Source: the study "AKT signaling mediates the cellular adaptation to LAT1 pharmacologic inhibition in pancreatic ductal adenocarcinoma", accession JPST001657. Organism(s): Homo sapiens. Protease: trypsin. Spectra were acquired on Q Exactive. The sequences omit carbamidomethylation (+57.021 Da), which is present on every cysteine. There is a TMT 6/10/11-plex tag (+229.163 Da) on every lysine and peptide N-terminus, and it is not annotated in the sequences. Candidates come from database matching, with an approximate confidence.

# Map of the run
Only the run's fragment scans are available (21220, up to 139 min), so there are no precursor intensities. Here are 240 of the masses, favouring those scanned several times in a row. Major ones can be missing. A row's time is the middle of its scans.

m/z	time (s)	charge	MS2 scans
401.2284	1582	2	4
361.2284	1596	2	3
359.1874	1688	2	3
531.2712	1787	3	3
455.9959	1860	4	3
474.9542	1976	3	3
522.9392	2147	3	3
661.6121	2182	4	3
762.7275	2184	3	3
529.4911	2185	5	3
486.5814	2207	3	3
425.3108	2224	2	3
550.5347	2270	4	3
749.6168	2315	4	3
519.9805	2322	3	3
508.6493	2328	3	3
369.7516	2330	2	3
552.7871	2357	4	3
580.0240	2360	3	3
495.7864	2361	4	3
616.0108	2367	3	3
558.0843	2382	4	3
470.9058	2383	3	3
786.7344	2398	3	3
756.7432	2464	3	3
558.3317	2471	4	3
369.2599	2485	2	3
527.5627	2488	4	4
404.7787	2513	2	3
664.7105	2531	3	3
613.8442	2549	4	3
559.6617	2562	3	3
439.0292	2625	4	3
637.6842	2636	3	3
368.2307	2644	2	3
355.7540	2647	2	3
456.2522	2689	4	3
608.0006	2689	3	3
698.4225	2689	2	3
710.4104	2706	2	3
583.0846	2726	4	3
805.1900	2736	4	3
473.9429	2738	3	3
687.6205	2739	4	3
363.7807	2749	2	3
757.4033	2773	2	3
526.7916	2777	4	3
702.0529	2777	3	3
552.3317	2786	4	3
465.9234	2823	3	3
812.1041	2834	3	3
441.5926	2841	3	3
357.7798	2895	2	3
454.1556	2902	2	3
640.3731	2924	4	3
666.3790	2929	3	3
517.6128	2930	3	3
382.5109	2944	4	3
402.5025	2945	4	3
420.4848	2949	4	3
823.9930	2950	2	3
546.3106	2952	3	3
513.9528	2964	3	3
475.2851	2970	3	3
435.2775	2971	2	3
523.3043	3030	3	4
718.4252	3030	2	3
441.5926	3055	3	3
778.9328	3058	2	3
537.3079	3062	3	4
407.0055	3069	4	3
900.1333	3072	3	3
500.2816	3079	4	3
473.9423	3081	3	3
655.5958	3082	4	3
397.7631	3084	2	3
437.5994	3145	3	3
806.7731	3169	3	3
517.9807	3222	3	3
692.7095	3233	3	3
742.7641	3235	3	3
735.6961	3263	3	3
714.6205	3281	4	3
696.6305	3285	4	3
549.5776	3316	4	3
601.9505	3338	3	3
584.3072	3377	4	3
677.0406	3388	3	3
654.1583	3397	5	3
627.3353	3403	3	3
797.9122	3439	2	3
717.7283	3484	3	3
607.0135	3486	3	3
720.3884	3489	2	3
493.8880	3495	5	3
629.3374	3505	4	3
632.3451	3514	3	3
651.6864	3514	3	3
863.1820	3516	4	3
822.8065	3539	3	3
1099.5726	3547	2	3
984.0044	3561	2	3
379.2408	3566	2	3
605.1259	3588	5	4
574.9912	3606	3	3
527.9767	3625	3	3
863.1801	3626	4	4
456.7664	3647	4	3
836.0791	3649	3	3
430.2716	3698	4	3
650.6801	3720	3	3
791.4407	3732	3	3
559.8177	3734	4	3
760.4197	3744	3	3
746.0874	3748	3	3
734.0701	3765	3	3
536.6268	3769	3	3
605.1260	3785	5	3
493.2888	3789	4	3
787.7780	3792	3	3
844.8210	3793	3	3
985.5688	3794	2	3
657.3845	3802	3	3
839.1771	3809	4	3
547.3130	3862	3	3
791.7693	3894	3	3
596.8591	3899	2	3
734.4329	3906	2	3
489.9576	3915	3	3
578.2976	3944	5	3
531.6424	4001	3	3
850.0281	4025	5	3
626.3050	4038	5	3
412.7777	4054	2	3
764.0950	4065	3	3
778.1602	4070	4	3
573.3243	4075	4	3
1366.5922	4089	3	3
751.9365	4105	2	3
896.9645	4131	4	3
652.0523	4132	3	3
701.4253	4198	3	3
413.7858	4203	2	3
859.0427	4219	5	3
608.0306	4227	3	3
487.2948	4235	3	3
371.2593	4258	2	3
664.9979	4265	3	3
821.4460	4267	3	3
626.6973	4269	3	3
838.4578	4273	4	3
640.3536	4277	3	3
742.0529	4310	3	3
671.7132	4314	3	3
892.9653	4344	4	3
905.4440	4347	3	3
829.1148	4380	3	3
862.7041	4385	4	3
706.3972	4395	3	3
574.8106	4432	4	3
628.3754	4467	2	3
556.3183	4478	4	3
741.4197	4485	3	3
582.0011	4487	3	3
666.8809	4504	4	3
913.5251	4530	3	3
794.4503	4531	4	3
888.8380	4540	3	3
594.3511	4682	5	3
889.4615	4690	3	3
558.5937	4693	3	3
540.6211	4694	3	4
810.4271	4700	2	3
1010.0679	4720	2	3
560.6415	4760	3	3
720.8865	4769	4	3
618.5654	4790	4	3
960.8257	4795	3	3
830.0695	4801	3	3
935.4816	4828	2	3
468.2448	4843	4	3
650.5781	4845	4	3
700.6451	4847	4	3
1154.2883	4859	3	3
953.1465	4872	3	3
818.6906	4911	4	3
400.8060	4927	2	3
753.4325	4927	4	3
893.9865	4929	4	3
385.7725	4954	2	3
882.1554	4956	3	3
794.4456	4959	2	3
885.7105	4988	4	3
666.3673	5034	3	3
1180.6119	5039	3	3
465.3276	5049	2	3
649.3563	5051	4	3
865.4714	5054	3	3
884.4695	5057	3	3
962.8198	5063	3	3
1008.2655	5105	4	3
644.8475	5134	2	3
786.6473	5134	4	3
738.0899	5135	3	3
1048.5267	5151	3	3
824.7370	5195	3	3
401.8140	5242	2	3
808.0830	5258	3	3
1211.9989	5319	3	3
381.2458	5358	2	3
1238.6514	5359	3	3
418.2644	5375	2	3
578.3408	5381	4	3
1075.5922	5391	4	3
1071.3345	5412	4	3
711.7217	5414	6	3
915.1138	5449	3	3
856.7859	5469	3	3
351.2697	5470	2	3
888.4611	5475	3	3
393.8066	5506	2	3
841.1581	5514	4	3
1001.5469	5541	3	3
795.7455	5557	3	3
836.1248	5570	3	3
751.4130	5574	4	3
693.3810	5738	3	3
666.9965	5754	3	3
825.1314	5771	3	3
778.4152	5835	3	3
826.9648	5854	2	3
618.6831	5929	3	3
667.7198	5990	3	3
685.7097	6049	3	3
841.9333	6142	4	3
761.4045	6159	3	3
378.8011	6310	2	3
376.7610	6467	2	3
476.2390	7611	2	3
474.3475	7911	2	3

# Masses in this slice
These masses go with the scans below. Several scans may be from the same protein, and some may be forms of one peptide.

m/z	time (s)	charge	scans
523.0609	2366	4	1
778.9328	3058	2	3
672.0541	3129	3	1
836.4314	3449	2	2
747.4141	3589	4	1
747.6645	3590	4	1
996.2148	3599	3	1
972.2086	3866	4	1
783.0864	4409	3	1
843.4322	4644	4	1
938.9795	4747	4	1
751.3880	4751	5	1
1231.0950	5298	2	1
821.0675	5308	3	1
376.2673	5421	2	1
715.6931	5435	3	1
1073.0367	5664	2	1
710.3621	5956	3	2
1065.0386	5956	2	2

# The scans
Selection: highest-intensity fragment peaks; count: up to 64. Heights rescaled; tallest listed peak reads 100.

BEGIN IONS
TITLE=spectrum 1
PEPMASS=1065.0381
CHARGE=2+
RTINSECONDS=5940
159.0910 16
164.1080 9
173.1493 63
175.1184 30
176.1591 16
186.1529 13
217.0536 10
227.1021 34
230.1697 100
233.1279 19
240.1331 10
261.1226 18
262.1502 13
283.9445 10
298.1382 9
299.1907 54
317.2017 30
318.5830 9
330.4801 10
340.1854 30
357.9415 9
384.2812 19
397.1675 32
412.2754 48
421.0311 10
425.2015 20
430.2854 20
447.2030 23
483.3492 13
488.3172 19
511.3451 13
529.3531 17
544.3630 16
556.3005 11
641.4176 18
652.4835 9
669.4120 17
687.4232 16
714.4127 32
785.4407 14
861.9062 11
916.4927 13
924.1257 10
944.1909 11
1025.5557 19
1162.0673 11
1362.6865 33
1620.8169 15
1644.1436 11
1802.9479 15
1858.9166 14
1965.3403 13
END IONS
Ions assigned:
  159.09 immonium W
  175.12 y1
  230.17 cleaved tag
  262.15 y2
  298.14 internal APE
  317.20 b1
  340.19 internal PEL
  412.28 b2-H2O
  430.29 b2
  447.20 internal PYW
  488.32 y4
  511.35 b3-H2O
  529.35 b3
  669.41 b5-H3PO4
  714.41 y6
  916.49 y8
  1362.69 y11
Interpretation: SLVGT[+79.9663]PYWMAPELISR
Posterior probability: 0.75
Alternatives: S[+79.9663]LVGTPYWMAPELISR (0.20)
The fragments leave the site open.
From: Serine/threonine-protein kinase PAK 4 (PAK4, O96013)

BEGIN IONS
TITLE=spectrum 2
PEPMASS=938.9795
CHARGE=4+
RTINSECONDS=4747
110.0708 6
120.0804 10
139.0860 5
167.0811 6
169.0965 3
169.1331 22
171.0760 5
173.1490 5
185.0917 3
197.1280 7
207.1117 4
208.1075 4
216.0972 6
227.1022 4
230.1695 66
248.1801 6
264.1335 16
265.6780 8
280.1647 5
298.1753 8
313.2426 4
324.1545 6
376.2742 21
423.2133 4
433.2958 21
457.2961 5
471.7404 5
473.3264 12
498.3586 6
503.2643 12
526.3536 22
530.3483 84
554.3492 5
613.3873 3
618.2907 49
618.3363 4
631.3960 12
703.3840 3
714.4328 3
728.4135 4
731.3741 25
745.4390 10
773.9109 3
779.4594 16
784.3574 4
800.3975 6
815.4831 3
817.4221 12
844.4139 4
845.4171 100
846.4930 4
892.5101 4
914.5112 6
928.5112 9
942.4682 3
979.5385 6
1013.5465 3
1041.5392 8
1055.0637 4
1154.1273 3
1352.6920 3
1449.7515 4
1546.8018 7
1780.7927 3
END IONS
Ions assigned:
  120.08 immonium F
  167.08 internal PS-H2O
  169.10 internal PA
  169.13 internal PV-CO
  185.09 internal PS
  197.13 internal PV
  216.10 internal NT
  227.10 internal PE
  230.17 cleaved tag
  265.68 y3 2+
  280.16 internal PVT-H2O
  298.18 internal PVT
  324.15 internal PPE
  376.27 y1
  433.30 y2
  503.26 b3
  526.35 internal PAK
  530.35 y3
  613.39 y4-H2O
  618.29 b4
  631.40 y4
  703.38 a5
  728.41 y5-NH3
  731.37 b5
  745.44 y5
  773.91 y12 2+
  817.42 a6
  845.42 b6
  892.51 y6
  928.51 b14 2+
  942.47 b7
  979.54 y7
  1013.55 a8
  1041.54 b8
  1055.06 b17-H3PO4 2+
  1352.69 y10
  1449.75 y11
  1546.80 y12
Interpretation: GTDDLNPVTSTPAKPSS[+79.9663]PPPEFSFNTPGK
Posterior probability: 0.40
Alternatives: GTDDLNPVTSTPAKPS[+79.9663]SPPPEFSFNTPGK (0.30); GTDDLNPVTST[+79.9663]PAKPSSPPPEFSFNTPGK (0.15); GTDDLNPVTS[+79.9663]TPAKPSSPPPEFSFNTPGK (0.05)
The fragments leave the site open.
From: Zinc transporter 6 (SLC30A6, Q6NXT4)

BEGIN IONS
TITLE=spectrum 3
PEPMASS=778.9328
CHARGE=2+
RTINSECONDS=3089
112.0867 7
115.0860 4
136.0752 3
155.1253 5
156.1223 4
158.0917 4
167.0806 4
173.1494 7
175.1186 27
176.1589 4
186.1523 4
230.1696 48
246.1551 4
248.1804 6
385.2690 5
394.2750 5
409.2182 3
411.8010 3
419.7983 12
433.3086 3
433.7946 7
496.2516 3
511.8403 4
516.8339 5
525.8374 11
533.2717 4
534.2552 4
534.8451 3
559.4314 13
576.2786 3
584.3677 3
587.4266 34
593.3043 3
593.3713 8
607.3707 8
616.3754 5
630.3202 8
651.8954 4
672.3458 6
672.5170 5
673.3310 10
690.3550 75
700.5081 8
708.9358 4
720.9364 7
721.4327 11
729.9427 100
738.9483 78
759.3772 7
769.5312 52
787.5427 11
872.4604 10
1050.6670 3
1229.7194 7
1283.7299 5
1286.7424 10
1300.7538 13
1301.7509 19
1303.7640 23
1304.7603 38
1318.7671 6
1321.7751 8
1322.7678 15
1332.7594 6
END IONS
Ions assigned:
  112.09 immonium R-NH3
  136.08 immonium Y
  158.09 y1-NH3
  175.12 y1
  230.17 cleaved tag
  246.16 y2
  409.22 y3
  433.79 b4-H3PO4 2+
  496.25 y4
  525.84 b6-H3PO4 2+
  559.43 a1
  576.28 y5-NH3
  587.43 b1
  593.30 y5
  607.37 b7-H3PO4 2+
  672.35 y6-H2O
  672.52 a2
  673.33 y6-NH3
  690.36 y6
  700.51 b2
  729.94 precursor-H3PO4 2+
  759.38 y7-H3PO4
  769.53 b3-H3PO4
  872.46 y8-H3PO4
  1050.67 b6-H3PO4
Interpretation: KIS[+79.9663]PPSYAR
Posterior probability: 0.99
Alternatives: none found
From: CLK4-associating serine/arginine rich protein (CLASRP, Q8N2M8)

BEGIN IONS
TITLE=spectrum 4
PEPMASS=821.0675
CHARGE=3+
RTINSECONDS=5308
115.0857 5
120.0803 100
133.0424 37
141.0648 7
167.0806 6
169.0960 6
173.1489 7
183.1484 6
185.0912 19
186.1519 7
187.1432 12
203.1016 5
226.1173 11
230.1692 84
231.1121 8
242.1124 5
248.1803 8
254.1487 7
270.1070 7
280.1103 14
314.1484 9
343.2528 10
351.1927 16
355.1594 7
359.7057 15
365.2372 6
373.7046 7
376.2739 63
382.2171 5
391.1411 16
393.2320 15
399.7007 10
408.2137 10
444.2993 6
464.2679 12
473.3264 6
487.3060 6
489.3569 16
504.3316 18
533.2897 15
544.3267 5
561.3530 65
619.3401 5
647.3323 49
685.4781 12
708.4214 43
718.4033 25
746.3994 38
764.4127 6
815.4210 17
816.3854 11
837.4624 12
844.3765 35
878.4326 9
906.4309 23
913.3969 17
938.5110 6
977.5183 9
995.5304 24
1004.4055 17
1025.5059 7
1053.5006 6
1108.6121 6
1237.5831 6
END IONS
Ions assigned:
  120.08 immonium F
  133.04 immonium C(cam)
  185.09 internal TT-H2O
  203.10 internal TT
  230.17 cleaved tag
  365.24 a1
  376.27 y1
  393.23 b1
  464.27 b2
  487.31 y2-NH3
  504.33 y2
  533.29 b3-H3PO4
  544.33 y3-NH3
  561.35 y3
  647.33 b4-H3PO4
  708.42 y4
  746.40 b5-H3PO4
  816.39 a5
  837.46 y5
  844.38 b5
  906.43 b6-H3PO4
  938.51 y6
  977.52 y7-H2O
  995.53 y7
  1004.41 b6
  1053.50 b7-H3PO4
  1108.61 y8
Interpretation: YAS[+79.9663]NVCFTTLGTEFGQK
Posterior probability: 0.99
Alternatives: none found
From: Sacsin (SACS, Q9NZJ4)

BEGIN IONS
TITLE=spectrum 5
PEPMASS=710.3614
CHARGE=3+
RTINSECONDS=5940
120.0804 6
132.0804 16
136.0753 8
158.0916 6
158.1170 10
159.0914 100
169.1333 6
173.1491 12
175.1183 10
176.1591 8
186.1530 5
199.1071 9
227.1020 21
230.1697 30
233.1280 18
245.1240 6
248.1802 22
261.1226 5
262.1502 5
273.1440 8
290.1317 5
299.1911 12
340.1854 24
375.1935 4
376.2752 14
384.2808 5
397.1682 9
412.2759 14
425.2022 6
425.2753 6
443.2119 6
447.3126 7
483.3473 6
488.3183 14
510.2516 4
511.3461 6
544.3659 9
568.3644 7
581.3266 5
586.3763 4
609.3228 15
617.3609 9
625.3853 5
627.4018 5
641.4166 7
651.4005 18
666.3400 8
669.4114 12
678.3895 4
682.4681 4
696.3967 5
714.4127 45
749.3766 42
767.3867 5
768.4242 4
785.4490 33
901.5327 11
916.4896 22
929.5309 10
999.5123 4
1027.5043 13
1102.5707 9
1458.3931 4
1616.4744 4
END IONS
Ions assigned:
  136.08 immonium Y
  158.09 y1-NH3
  159.09 immonium W
  175.12 y1
  199.11 internal TP
  227.10 internal PE
  230.17 cleaved tag
  233.13 internal PY-CO
  245.12 y2-NH3
  261.12 internal PY
  262.15 y2
  340.19 internal PEL
  397.17 b1
  412.28 b2-H3PO4
  488.32 y4
  510.25 b2
  511.35 b3-H3PO4
  568.36 b4-H3PO4
  581.33 a3
  609.32 b3
  617.36 y5
  666.34 b4
  669.41 b5-H3PO4
  696.40 y6-H2O
  714.41 y6
  749.38 b5-H2O
  767.39 b5
  768.42 y7-NH3
  785.45 y7
  916.49 y8
  929.53 b7-H3PO4
  999.51 a7
  1027.50 b7
  1102.57 y9
Interpretation: S[+79.9663]LVGTPYWMAPELISR
Posterior probability: 0.99
Alternatives: none found
From: Serine/threonine-protein kinase PAK 4 (PAK4, O96013)

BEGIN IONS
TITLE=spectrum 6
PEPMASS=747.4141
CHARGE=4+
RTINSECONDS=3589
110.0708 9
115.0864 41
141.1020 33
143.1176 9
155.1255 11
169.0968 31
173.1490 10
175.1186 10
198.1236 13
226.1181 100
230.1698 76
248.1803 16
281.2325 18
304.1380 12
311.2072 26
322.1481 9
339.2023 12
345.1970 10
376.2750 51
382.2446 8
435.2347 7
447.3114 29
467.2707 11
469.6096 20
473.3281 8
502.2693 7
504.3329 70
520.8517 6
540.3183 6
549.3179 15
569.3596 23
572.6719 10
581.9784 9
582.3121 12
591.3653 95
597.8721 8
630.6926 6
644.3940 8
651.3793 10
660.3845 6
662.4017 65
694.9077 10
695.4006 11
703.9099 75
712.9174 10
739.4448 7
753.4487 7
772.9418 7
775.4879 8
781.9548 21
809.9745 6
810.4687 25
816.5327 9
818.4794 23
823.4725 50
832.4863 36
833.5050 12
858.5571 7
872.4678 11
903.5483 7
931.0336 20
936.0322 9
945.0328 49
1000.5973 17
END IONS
Ions assigned:
  141.10 internal PA-CO
  169.10 internal PA
  198.12 internal PQ-CO
  226.12 internal PQ
  230.17 cleaved tag
  339.20 internal PAGL
  345.20 b1
  376.28 y1
  447.31 y2
  502.27 b9 3+
  504.33 y3
  569.36 b6-H3PO4 2+
  591.37 y4
  597.87 b7-H3PO4 2+
  644.39 y5-H2O
  662.40 y5
  703.91 b9-H3PO4 2+
  753.45 b10-H3PO4 2+
  775.49 y6
  781.95 b11-H3PO4 2+
  832.49 b12-H3PO4 2+
  858.56 b3
  872.47 b12-H2O 2+
  903.55 y8
  945.03 b14-H3PO4 2+
  1000.60 y9
Interpretation: DKRPLS[+79.9663]GPDVGTPQPAGLASGAK
Posterior probability: 0.99
Alternatives: none found
From: Serine/threonine-protein kinase PAK 4 (PAK4, O96013)

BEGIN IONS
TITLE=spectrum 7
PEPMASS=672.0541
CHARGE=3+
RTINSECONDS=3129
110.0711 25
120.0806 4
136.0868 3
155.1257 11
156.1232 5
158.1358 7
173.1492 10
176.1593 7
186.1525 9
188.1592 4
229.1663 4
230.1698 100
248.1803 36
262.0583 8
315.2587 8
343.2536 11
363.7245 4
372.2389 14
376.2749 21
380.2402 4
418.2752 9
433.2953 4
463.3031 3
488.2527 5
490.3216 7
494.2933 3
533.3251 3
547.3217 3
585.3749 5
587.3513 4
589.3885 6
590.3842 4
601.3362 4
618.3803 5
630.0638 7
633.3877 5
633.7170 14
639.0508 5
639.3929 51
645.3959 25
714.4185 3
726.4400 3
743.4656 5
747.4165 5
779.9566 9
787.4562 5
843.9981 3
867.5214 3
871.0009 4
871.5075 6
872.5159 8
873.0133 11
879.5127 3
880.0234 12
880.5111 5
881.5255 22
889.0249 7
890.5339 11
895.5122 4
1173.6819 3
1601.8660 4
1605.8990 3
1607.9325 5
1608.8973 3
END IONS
Ions assigned:
  120.08 immonium F
  230.17 cleaved tag
  315.26 a1
  343.25 b1
  363.72 y4-NH3 2+
  372.24 y4 2+
  376.27 y1
  490.32 b2
  585.37 y6-H3PO4 2+
  587.35 b6-H3PO4 2+
  590.38 a3
  618.38 b3
  639.39 precursor-H3PO4 3+
  726.44 y4-NH3
  743.47 y4
  747.42 b4
  787.46 y9-H3PO4 2+
Interpretation: LFQEKS[+79.9663]PNRK
Posterior probability: 0.99
Alternatives: none found
From: Probable ATP-dependent RNA helicase DHX40 (DHX40, Q8IX18)

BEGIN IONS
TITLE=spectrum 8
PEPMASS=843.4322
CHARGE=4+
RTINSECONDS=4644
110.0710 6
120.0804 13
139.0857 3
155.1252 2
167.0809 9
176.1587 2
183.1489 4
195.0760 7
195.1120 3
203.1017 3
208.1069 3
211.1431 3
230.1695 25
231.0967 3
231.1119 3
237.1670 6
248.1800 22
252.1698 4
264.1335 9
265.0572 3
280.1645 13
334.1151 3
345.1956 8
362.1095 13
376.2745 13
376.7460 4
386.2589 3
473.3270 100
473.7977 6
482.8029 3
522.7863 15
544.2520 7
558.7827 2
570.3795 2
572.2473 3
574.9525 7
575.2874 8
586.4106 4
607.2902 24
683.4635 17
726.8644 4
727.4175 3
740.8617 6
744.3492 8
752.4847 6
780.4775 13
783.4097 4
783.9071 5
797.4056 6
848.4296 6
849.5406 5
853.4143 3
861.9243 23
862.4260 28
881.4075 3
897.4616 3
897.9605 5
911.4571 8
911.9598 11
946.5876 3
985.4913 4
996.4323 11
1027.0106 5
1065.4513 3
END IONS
Ions assigned:
  230.17 cleaved tag
  237.17 y2 2+
  345.20 b1
  362.11 internal S[+79.9663]PP
  376.27 y1
  473.33 y2
  473.80 y7-H3PO4 2+
  522.79 y7 2+
  572.25 internal PS[+79.9663]PPL
  586.41 y3
  683.46 y4
  849.54 y6-H3PO4
  946.59 y7-H3PO4
Interpretation: DSWLLKESVSTEDLS[+79.9663]PPS[+79.9663]PPLPK picked at isotope +1
Posterior probability: 0.55
Alternatives: DSWLLKESVS[+79.9663]TEDLSPPS[+79.9663]PPLPK picked at isotope +1 (0.10); DSWLLKES[+79.9663]VSTEDLSPPS[+79.9663]PPLPK picked at isotope +1 (0.10); DSWLLKESVST[+79.9663]EDLSPPS[+79.9663]PPLPK picked at isotope +1 (0.05)
The fragments leave the site open.
From: RE1-silencing transcription factor (REST, Q13127)

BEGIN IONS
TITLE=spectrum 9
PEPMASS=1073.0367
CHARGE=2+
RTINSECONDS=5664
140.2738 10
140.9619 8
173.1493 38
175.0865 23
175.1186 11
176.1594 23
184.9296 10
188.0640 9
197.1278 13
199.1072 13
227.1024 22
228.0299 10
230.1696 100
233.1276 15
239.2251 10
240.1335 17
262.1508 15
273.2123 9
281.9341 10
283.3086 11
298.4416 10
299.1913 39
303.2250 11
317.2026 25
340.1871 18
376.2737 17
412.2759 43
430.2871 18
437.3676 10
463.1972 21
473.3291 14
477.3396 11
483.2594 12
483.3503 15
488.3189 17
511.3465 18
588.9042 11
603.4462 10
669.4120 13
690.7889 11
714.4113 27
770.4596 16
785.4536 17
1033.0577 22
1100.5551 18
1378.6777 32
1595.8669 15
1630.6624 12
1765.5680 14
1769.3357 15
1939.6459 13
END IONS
Compared with scan 5, the neutral mass is about 16.00 Da heavier. The peaks in common include that scan's y1, y2, y4, y6 and y7.
Ions assigned:
  175.12 y1
  230.17 cleaved tag
  262.15 y2
  340.19 internal PEL
  412.28 b2-H3PO4
  488.32 y4
  511.35 b3-H3PO4
  669.41 b5-H3PO4
  714.41 y6
  785.45 y7
  1100.56 y9-H2O
  1378.68 y11
Interpretation: S[+79.9663]LVGTPYWM[+15.9949]APELISR
Posterior probability: 0.55
Alternatives: SLVGT[+79.9663]PYWM[+15.9949]APELISR (0.40)
The fragments leave the site open.
From: Serine/threonine-protein kinase PAK 4 (PAK4, O96013)

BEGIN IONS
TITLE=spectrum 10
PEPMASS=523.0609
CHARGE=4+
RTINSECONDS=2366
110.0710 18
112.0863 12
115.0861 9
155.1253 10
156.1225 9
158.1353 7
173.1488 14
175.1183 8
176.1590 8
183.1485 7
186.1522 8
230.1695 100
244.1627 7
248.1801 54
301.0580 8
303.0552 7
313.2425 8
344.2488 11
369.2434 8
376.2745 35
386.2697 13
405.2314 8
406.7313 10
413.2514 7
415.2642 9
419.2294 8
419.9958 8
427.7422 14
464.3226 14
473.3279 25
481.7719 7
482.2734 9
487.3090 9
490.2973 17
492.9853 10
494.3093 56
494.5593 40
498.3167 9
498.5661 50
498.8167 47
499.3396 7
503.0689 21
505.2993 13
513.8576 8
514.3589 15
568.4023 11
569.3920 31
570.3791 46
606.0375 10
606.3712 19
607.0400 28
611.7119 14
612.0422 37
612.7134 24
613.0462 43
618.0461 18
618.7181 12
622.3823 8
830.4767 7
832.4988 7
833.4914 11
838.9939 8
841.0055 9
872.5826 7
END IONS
Ions assigned:
  112.09 immonium R-NH3
  230.17 cleaved tag
  376.27 y1
  386.27 b1
  427.74 b6-H3PO4 2+
  464.32 y4 2+
  473.33 y2
  498.57 precursor-H3PO4 4+
  498.82 precursor-H3PO4 4+ isotope
  569.39 y6 2+
  570.38 y3
Interpretation: RES[+79.9663]GGRPIKPPK
Posterior probability: 0.99
Alternatives: none found
From: Bromodomain-containing protein 3 (BRD3, Q15059)

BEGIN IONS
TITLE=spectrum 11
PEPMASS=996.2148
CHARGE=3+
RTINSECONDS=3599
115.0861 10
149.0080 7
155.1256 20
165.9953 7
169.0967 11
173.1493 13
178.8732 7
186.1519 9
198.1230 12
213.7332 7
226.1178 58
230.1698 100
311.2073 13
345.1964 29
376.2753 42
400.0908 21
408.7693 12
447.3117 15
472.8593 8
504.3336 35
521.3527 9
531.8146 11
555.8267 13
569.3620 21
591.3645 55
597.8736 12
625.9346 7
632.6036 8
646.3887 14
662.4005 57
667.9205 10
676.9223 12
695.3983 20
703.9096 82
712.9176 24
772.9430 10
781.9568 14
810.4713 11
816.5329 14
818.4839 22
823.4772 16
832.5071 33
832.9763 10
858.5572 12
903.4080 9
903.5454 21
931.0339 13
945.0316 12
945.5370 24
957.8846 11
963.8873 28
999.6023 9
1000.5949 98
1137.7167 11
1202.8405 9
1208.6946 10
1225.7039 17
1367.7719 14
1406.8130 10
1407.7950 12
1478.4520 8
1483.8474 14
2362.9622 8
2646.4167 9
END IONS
Same neutral mass as scan 6, in a different charge state and at about the same time. Shared peaks include scan 6's b3, y1, y2, y3, y4, y5, y8 and y9.
Ions assigned:
  169.10 internal PA
  198.12 internal PQ-CO
  226.12 internal PQ
  230.17 cleaved tag
  345.20 b1
  376.28 y1
  447.31 y2
  504.33 y3
  555.83 y10-H2O 2+
  569.36 b6-H3PO4 2+
  591.36 y4
  597.87 b7-H3PO4 2+
  662.40 y5
  703.91 b9-H3PO4 2+
  781.96 b11-H3PO4 2+
  832.51 y7
  858.56 b3
  903.55 y8
  945.03 b14-H3PO4 2+
  945.54 b14-H3PO4 2+ isotope
  1000.59 y9
  1137.72 b6-H3PO4
  1225.70 y11
  1406.81 b9-H3PO4
Interpretation: DKRPLS[+79.9663]GPDVGTPQPAGLASGAK
Posterior probability: 0.99
Alternatives: none found
From: Serine/threonine-protein kinase PAK 4 (PAK4, O96013)

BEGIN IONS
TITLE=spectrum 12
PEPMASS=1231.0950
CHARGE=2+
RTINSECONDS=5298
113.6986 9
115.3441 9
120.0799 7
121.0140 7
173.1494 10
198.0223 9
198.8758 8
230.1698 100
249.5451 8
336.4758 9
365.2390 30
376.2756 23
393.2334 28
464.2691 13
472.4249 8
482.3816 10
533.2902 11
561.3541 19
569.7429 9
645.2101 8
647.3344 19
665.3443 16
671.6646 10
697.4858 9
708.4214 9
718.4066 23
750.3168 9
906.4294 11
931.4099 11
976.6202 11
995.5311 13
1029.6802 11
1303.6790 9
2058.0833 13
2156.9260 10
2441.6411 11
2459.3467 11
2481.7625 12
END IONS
Same neutral mass as scan 4, in a different charge state and at about the same time. The peaks in common include that scan's b1, b2, y1, y3, y4 and y7.
Ions assigned:
  120.08 immonium F
  230.17 cleaved tag
  365.24 a1
  376.28 y1
  393.23 b1
  464.27 b2
  533.29 b3-H3PO4
  561.35 y3
  647.33 b4-H3PO4
  708.42 y4
  906.43 b6-H3PO4
  995.53 y7
Interpretation: YAS[+79.9663]NVCFTTLGTEFGQK
Posterior probability: 0.75
Alternatives: YASNVCFT[+79.9663]TLGTEFGQK (0.15); YASNVCFTT[+79.9663]LGTEFGQK (0.05)
The fragments leave the site open.
From: Sacsin (SACS, Q9NZJ4)

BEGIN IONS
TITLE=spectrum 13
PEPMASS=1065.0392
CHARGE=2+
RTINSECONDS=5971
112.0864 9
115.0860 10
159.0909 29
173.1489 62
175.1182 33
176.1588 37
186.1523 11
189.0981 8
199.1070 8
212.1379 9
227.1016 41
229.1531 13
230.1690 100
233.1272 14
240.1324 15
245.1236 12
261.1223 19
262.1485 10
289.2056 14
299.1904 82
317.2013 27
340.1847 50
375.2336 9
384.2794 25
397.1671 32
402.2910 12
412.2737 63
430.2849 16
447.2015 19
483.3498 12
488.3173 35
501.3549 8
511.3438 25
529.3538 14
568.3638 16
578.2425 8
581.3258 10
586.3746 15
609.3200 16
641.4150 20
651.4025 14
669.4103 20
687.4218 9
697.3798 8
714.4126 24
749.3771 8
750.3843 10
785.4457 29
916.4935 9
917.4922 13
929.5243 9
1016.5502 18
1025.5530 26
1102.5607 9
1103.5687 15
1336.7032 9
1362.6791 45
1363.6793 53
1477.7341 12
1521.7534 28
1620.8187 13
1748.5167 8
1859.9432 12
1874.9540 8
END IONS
The same neutral mass as scan 5, at another charge. The peaks in common include that scan's b3, y1, y2, y4, y6, y7, y8 and y9.
Ions assigned:
  112.09 immonium R-NH3
  159.09 immonium W
  175.12 y1
  230.17 cleaved tag
  245.12 y2-NH3
  262.15 y2
  340.18 internal PEL
  375.23 y3
  397.17 b1
  412.27 b2-H3PO4
  447.20 internal PYW
  488.32 y4
  511.34 b3-H3PO4
  568.36 b4-H3PO4
  578.24 internal PYWM
  581.33 a3
  609.32 b3
  669.41 b5-H3PO4
  697.38 y6-NH3
  714.41 y6
  749.38 b5-H2O
  785.45 y7
  916.49 y8
  929.52 b7-H3PO4
  1102.56 y9
  1362.68 y11
  1363.68 y11 isotope
Interpretation: S[+79.9663]LVGTPYWMAPELISR
Posterior probability: 0.75
Alternatives: SLVGT[+79.9663]PYWMAPELISR (0.25)
The fragments leave the site open.
From: Serine/threonine-protein kinase PAK 4 (PAK4, O96013)

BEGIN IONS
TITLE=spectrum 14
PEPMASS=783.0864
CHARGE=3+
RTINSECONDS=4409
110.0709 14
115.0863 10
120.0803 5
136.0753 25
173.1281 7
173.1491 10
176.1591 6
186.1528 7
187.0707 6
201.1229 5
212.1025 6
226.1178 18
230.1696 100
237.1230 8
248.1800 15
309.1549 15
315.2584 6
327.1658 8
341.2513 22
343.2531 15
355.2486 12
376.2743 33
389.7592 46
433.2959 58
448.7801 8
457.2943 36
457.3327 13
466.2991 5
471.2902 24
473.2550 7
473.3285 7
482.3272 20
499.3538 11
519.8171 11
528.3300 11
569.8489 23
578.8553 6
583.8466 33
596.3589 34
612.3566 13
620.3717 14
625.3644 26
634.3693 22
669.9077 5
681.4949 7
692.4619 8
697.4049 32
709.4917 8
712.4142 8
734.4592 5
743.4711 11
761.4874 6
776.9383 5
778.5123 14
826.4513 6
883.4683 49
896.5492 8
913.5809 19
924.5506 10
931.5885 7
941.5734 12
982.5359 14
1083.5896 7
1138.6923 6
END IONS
Ions assigned:
  136.08 immonium Y
  173.13 internal TV-CO
  187.07 internal GE
  201.12 internal TV
  226.12 internal PQ
  230.17 cleaved tag
  309.15 internal PQT-H2O
  315.26 a1
  327.17 internal PQT
  343.25 b1
  355.25 b4 2+
  376.27 y1
  389.76 b5-H3PO4 2+
  433.30 y2
  471.29 b6-H3PO4 2+
  482.33 b2-NH3
  499.35 b2
  519.82 b7-H3PO4 2+
  583.85 b8-H3PO4 2+
  596.36 y3
  634.37 b9-H3PO4 2+
  681.49 a4
  692.46 b4-NH3
  697.40 y4
  709.49 b4
  712.41 b11-H3PO4 2+
  776.94 b12-H3PO4 2+
  778.51 b5-H3PO4
  826.45 y5
  883.47 y6
  941.57 b6-H3PO4
  982.54 y7
  1083.59 y8
Interpretation: LRPLS[+79.9663]YPQTVGETYGK
Posterior probability: 0.99
Alternatives: none found
From: Isoform B of Ras-related C3 botulinum toxin substrate 1 (RAC1, P63000-2)

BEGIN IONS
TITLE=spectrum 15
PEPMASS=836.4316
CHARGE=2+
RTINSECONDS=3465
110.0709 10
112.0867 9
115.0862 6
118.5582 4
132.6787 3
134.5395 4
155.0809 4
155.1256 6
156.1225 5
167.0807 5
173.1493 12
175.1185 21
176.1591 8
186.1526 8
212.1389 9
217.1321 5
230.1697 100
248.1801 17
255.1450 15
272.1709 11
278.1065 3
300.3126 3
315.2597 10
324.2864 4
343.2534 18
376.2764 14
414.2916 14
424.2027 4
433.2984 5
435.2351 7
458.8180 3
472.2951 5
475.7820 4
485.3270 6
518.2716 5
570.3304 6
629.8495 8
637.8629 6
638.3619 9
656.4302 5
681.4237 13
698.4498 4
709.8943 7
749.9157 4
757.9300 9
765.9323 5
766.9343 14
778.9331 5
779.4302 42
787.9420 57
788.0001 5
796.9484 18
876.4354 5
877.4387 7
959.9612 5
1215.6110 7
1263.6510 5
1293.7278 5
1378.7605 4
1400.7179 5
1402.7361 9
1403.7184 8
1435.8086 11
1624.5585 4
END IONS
Ions assigned:
  112.09 immonium R-NH3
  175.12 y1
  230.17 cleaved tag
  255.15 y2-NH3
  272.17 y2
  315.26 a1
  343.25 b1
  414.29 b2
  435.24 y3
  485.33 b3
  518.27 y4-H3PO4
  570.33 b9-H3PO4 2+
  681.42 b5-NH3
  698.45 b5
  876.44 y7-H3PO4
Interpretation: LAAGRPFNT[+79.9663]YPR
Posterior probability: 0.99
Alternatives: none found
From: Serine/threonine-protein kinase PAK 4 (PAK4, O96013)

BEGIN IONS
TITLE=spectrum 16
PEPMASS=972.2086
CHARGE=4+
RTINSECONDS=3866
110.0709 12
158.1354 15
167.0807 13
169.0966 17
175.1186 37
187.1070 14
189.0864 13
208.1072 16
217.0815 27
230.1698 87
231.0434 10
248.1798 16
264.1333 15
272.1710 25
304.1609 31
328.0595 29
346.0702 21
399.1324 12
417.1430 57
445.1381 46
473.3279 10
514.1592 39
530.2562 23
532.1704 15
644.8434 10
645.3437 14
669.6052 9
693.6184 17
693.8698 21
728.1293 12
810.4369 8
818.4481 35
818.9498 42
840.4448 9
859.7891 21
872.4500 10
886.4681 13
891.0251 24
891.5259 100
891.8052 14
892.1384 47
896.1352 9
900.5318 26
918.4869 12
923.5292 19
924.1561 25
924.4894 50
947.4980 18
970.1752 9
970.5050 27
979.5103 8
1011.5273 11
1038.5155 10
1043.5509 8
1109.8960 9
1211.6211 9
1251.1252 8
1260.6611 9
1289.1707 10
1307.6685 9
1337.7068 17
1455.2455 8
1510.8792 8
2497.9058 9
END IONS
Ions assigned: nothing assigned
Interpretation: unassigned

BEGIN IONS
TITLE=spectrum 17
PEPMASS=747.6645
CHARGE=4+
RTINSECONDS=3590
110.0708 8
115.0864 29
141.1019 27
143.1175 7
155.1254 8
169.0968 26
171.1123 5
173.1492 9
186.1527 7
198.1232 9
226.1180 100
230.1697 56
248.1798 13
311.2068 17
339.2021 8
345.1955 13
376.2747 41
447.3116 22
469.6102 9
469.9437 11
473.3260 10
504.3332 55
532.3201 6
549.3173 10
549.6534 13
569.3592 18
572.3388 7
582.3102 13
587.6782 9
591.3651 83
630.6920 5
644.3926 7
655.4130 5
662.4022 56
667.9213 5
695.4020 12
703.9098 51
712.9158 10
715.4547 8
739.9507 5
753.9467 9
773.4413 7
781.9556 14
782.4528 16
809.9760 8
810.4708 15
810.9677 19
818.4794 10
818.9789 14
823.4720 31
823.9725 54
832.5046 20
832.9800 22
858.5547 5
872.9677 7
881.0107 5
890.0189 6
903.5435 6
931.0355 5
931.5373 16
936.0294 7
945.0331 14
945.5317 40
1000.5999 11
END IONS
Ions assigned:
  226.12 internal PAG
  230.17 cleaved tag
  339.20 internal PAGL
  345.20 b1
  376.27 y1
  447.31 y2
  504.33 y3
  569.36 b6-H3PO4 2+
  591.37 y4
  644.39 y5-H2O
  662.40 y5
  703.91 b9-H3PO4 2+
  781.96 b11-H3PO4 2+
  782.45 b11-H3PO4 2+ isotope
  832.50 y7
  858.55 b3
  881.01 b13-H3PO4 2+
  903.54 y8
  945.03 b14-H3PO4 2+
  945.53 b14-H3PO4 2+ isotope
  1000.60 y9
Interpretation: DKRPLS[+79.9663]GPDVGTPQPAGLASGAK picked at isotope +1
Posterior probability: 0.95
Alternatives: none found
From: Serine/threonine-protein kinase PAK 4 (PAK4, O96013)

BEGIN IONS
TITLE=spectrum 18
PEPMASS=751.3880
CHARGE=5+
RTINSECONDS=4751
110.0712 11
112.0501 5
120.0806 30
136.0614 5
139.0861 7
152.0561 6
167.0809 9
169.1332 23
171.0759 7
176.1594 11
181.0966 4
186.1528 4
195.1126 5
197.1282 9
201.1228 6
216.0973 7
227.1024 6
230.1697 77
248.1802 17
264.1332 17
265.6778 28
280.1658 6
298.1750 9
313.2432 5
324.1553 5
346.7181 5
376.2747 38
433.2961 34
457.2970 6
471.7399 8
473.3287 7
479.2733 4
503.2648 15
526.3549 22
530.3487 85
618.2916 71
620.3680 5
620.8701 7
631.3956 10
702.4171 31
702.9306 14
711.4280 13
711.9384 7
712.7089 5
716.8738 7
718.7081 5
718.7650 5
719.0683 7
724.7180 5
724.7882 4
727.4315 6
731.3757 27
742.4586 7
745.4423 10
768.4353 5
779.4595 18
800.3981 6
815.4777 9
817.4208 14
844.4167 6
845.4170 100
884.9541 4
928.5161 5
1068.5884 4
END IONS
Ions assigned:
  120.08 immonium F
  169.13 internal PV-CO
  195.11 internal PP
  197.13 internal PV
  201.12 internal VT
  216.10 internal NT
  227.10 internal PE
  230.17 cleaved tag
  265.68 y3 2+
  280.17 internal PVT-H2O
  298.18 internal PVT
  324.16 internal PPE
  376.27 y1
  433.30 y2
  503.26 b3
  526.35 internal PAK
  530.35 y3
  618.29 b4
  631.40 y4
  716.87 y11-NH3 2+
  727.43 y5-H2O
  731.38 b5
  745.44 y5
  817.42 a6
  845.42 b6
  928.52 b14 2+
Interpretation: GTDDLNPVTSTPAKPSS[+79.9663]PPPEFSFNTPGK
Posterior probability: 0.30
Alternatives: GTDDLNPVTST[+79.9663]PAKPSSPPPEFSFNTPGK (0.15); GTDDLNPVTSTPAKPS[+79.9663]SPPPEFSFNTPGK (0.15); GTDDLNPVTSTPAKPSSPPPEFS[+79.9663]FNTPGK (0.10)
The fragments leave the site open.
From: Zinc transporter 6 (SLC30A6, Q6NXT4), if the peptide is right

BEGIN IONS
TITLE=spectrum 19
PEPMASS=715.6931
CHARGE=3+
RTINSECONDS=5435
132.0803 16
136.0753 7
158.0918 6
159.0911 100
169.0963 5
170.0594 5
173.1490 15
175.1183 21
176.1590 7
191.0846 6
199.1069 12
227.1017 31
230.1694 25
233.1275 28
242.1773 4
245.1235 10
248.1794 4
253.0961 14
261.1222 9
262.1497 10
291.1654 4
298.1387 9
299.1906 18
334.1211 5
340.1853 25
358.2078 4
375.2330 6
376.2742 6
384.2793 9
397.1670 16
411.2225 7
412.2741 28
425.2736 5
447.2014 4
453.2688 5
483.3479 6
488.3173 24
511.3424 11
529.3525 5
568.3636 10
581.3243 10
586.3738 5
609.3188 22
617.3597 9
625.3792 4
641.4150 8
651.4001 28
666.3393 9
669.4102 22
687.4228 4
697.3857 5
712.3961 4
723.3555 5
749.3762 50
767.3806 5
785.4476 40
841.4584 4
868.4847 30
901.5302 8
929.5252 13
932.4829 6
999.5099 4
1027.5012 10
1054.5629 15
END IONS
Relative to scan 5, the neutral mass is about 16.00 Da heavier. Recurring here: scan 5's b4, b5, b7, y1, y2, y4, y5 and y7. Moved by the same mass: scan 5's y8 to 932.48.
Ions assigned:
  136.08 immonium Y
  158.09 y1-NH3
  159.09 immonium W
  169.10 internal AP
  175.12 y1
  199.11 internal TP
  227.10 internal PE
  230.17 cleaved tag
  233.13 internal PY-CO
  245.12 y2-NH3
  261.12 internal PY
  262.15 y2
  298.14 internal APE
  334.12 internal WM[+15.9949]
  340.19 internal PEL
  358.21 y3-NH3
  375.23 y3
  397.17 b1
  411.22 internal APEL
  412.27 b2-H3PO4
  447.20 internal PYW
  453.27 internal PELI
  488.32 y4
  511.34 b3-H3PO4
  568.36 b4-H3PO4
  581.32 a3
  609.32 b3
  617.36 y5
  666.34 b4
  669.41 b5-H3PO4
  697.39 y6-NH3
  749.38 b5-H2O
  767.38 b5
  785.45 y7
  868.48 y8-CH4SO
  929.53 b7-H3PO4
  932.48 y8
  999.51 a7
  1027.50 b7
  1054.56 y9-CH4SO
Interpretation: S[+79.9663]LVGTPYWM[+15.9949]APELISR
Posterior probability: 0.99
Alternatives: none found
From: Serine/threonine-protein kinase PAK 4 (PAK4, O96013)

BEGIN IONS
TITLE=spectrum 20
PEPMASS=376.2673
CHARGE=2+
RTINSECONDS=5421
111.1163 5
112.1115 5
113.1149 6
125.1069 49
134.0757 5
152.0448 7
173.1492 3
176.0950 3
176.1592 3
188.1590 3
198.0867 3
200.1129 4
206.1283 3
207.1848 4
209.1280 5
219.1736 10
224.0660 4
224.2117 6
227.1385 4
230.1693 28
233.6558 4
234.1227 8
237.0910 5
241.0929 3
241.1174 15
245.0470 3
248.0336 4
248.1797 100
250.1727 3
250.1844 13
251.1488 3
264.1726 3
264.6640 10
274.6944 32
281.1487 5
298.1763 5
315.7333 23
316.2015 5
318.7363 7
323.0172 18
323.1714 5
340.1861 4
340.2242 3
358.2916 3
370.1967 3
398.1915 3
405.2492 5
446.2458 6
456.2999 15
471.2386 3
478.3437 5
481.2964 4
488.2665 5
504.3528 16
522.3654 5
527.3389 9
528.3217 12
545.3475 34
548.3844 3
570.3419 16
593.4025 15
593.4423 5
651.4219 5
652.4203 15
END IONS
Ions assigned: nothing assigned
Interpretation: unidentified

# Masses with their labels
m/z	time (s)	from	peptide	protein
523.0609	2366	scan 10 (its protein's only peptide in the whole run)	RES[+79.9663]GGRPIKPPK	BRD3 (rests on one peptide)
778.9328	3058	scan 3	KIS[+79.9663]PPSYAR	CLASRP
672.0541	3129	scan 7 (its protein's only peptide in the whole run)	LFQEKS[+79.9663]PNRK	DHX40 (rests on one peptide)
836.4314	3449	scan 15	LAAGRPFNT[+79.9663]YPR	PAK4
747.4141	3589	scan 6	DKRPLS[+79.9663]GPDVGTPQPAGLASGAK	PAK4
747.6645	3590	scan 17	DKRPLS[+79.9663]GPDVGTPQPAGLASGAK picked at isotope +1	PAK4
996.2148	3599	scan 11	DKRPLS[+79.9663]GPDVGTPQPAGLASGAK	PAK4
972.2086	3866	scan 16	unassigned	-
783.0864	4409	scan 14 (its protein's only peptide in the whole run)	LRPLS[+79.9663]YPQTVGETYGK	RAC1 (rests on one peptide)
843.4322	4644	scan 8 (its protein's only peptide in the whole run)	DSWLLKESVSTEDLS[+79.9663]PPS[+79.9663]PPLPK picked at isotope +1 (site uncertain)	REST (rests on one peptide)
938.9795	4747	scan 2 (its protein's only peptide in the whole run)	GTDDLNPVTSTPAKPSS[+79.9663]PPPEFSFNTPGK (site uncertain)	SLC30A6 (rests on one peptide)
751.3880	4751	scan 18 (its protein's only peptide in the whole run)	GTDDLNPVTSTPAKPSS[+79.9663]PPPEFSFNTPGK (only a guess)	SLC30A6, if the peptide is right (rests on one peptide)
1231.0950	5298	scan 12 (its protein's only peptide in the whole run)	YAS[+79.9663]NVCFTTLGTEFGQK (site uncertain)	SACS (rests on one peptide)
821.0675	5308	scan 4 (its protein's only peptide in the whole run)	YAS[+79.9663]NVCFTTLGTEFGQK	SACS (rests on one peptide)
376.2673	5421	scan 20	unassigned	-
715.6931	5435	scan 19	S[+79.9663]LVGTPYWM[+15.9949]APELISR	PAK4
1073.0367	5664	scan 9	S[+79.9663]LVGTPYWM[+15.9949]APELISR (site uncertain)	PAK4
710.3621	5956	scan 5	S[+79.9663]LVGTPYWMAPELISR	PAK4
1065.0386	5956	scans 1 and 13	SLVGT[+79.9663]PYWMAPELISR (site uncertain)	PAK4

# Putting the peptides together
- Scans 1, 5, 6, 9, 11, 13, 15, 17 and 19: 3 peptides of Serine/threonine-protein kinase PAK 4 (PAK4, O96013). These scans cover residues 176-210 and 474-489 of its 591 residues.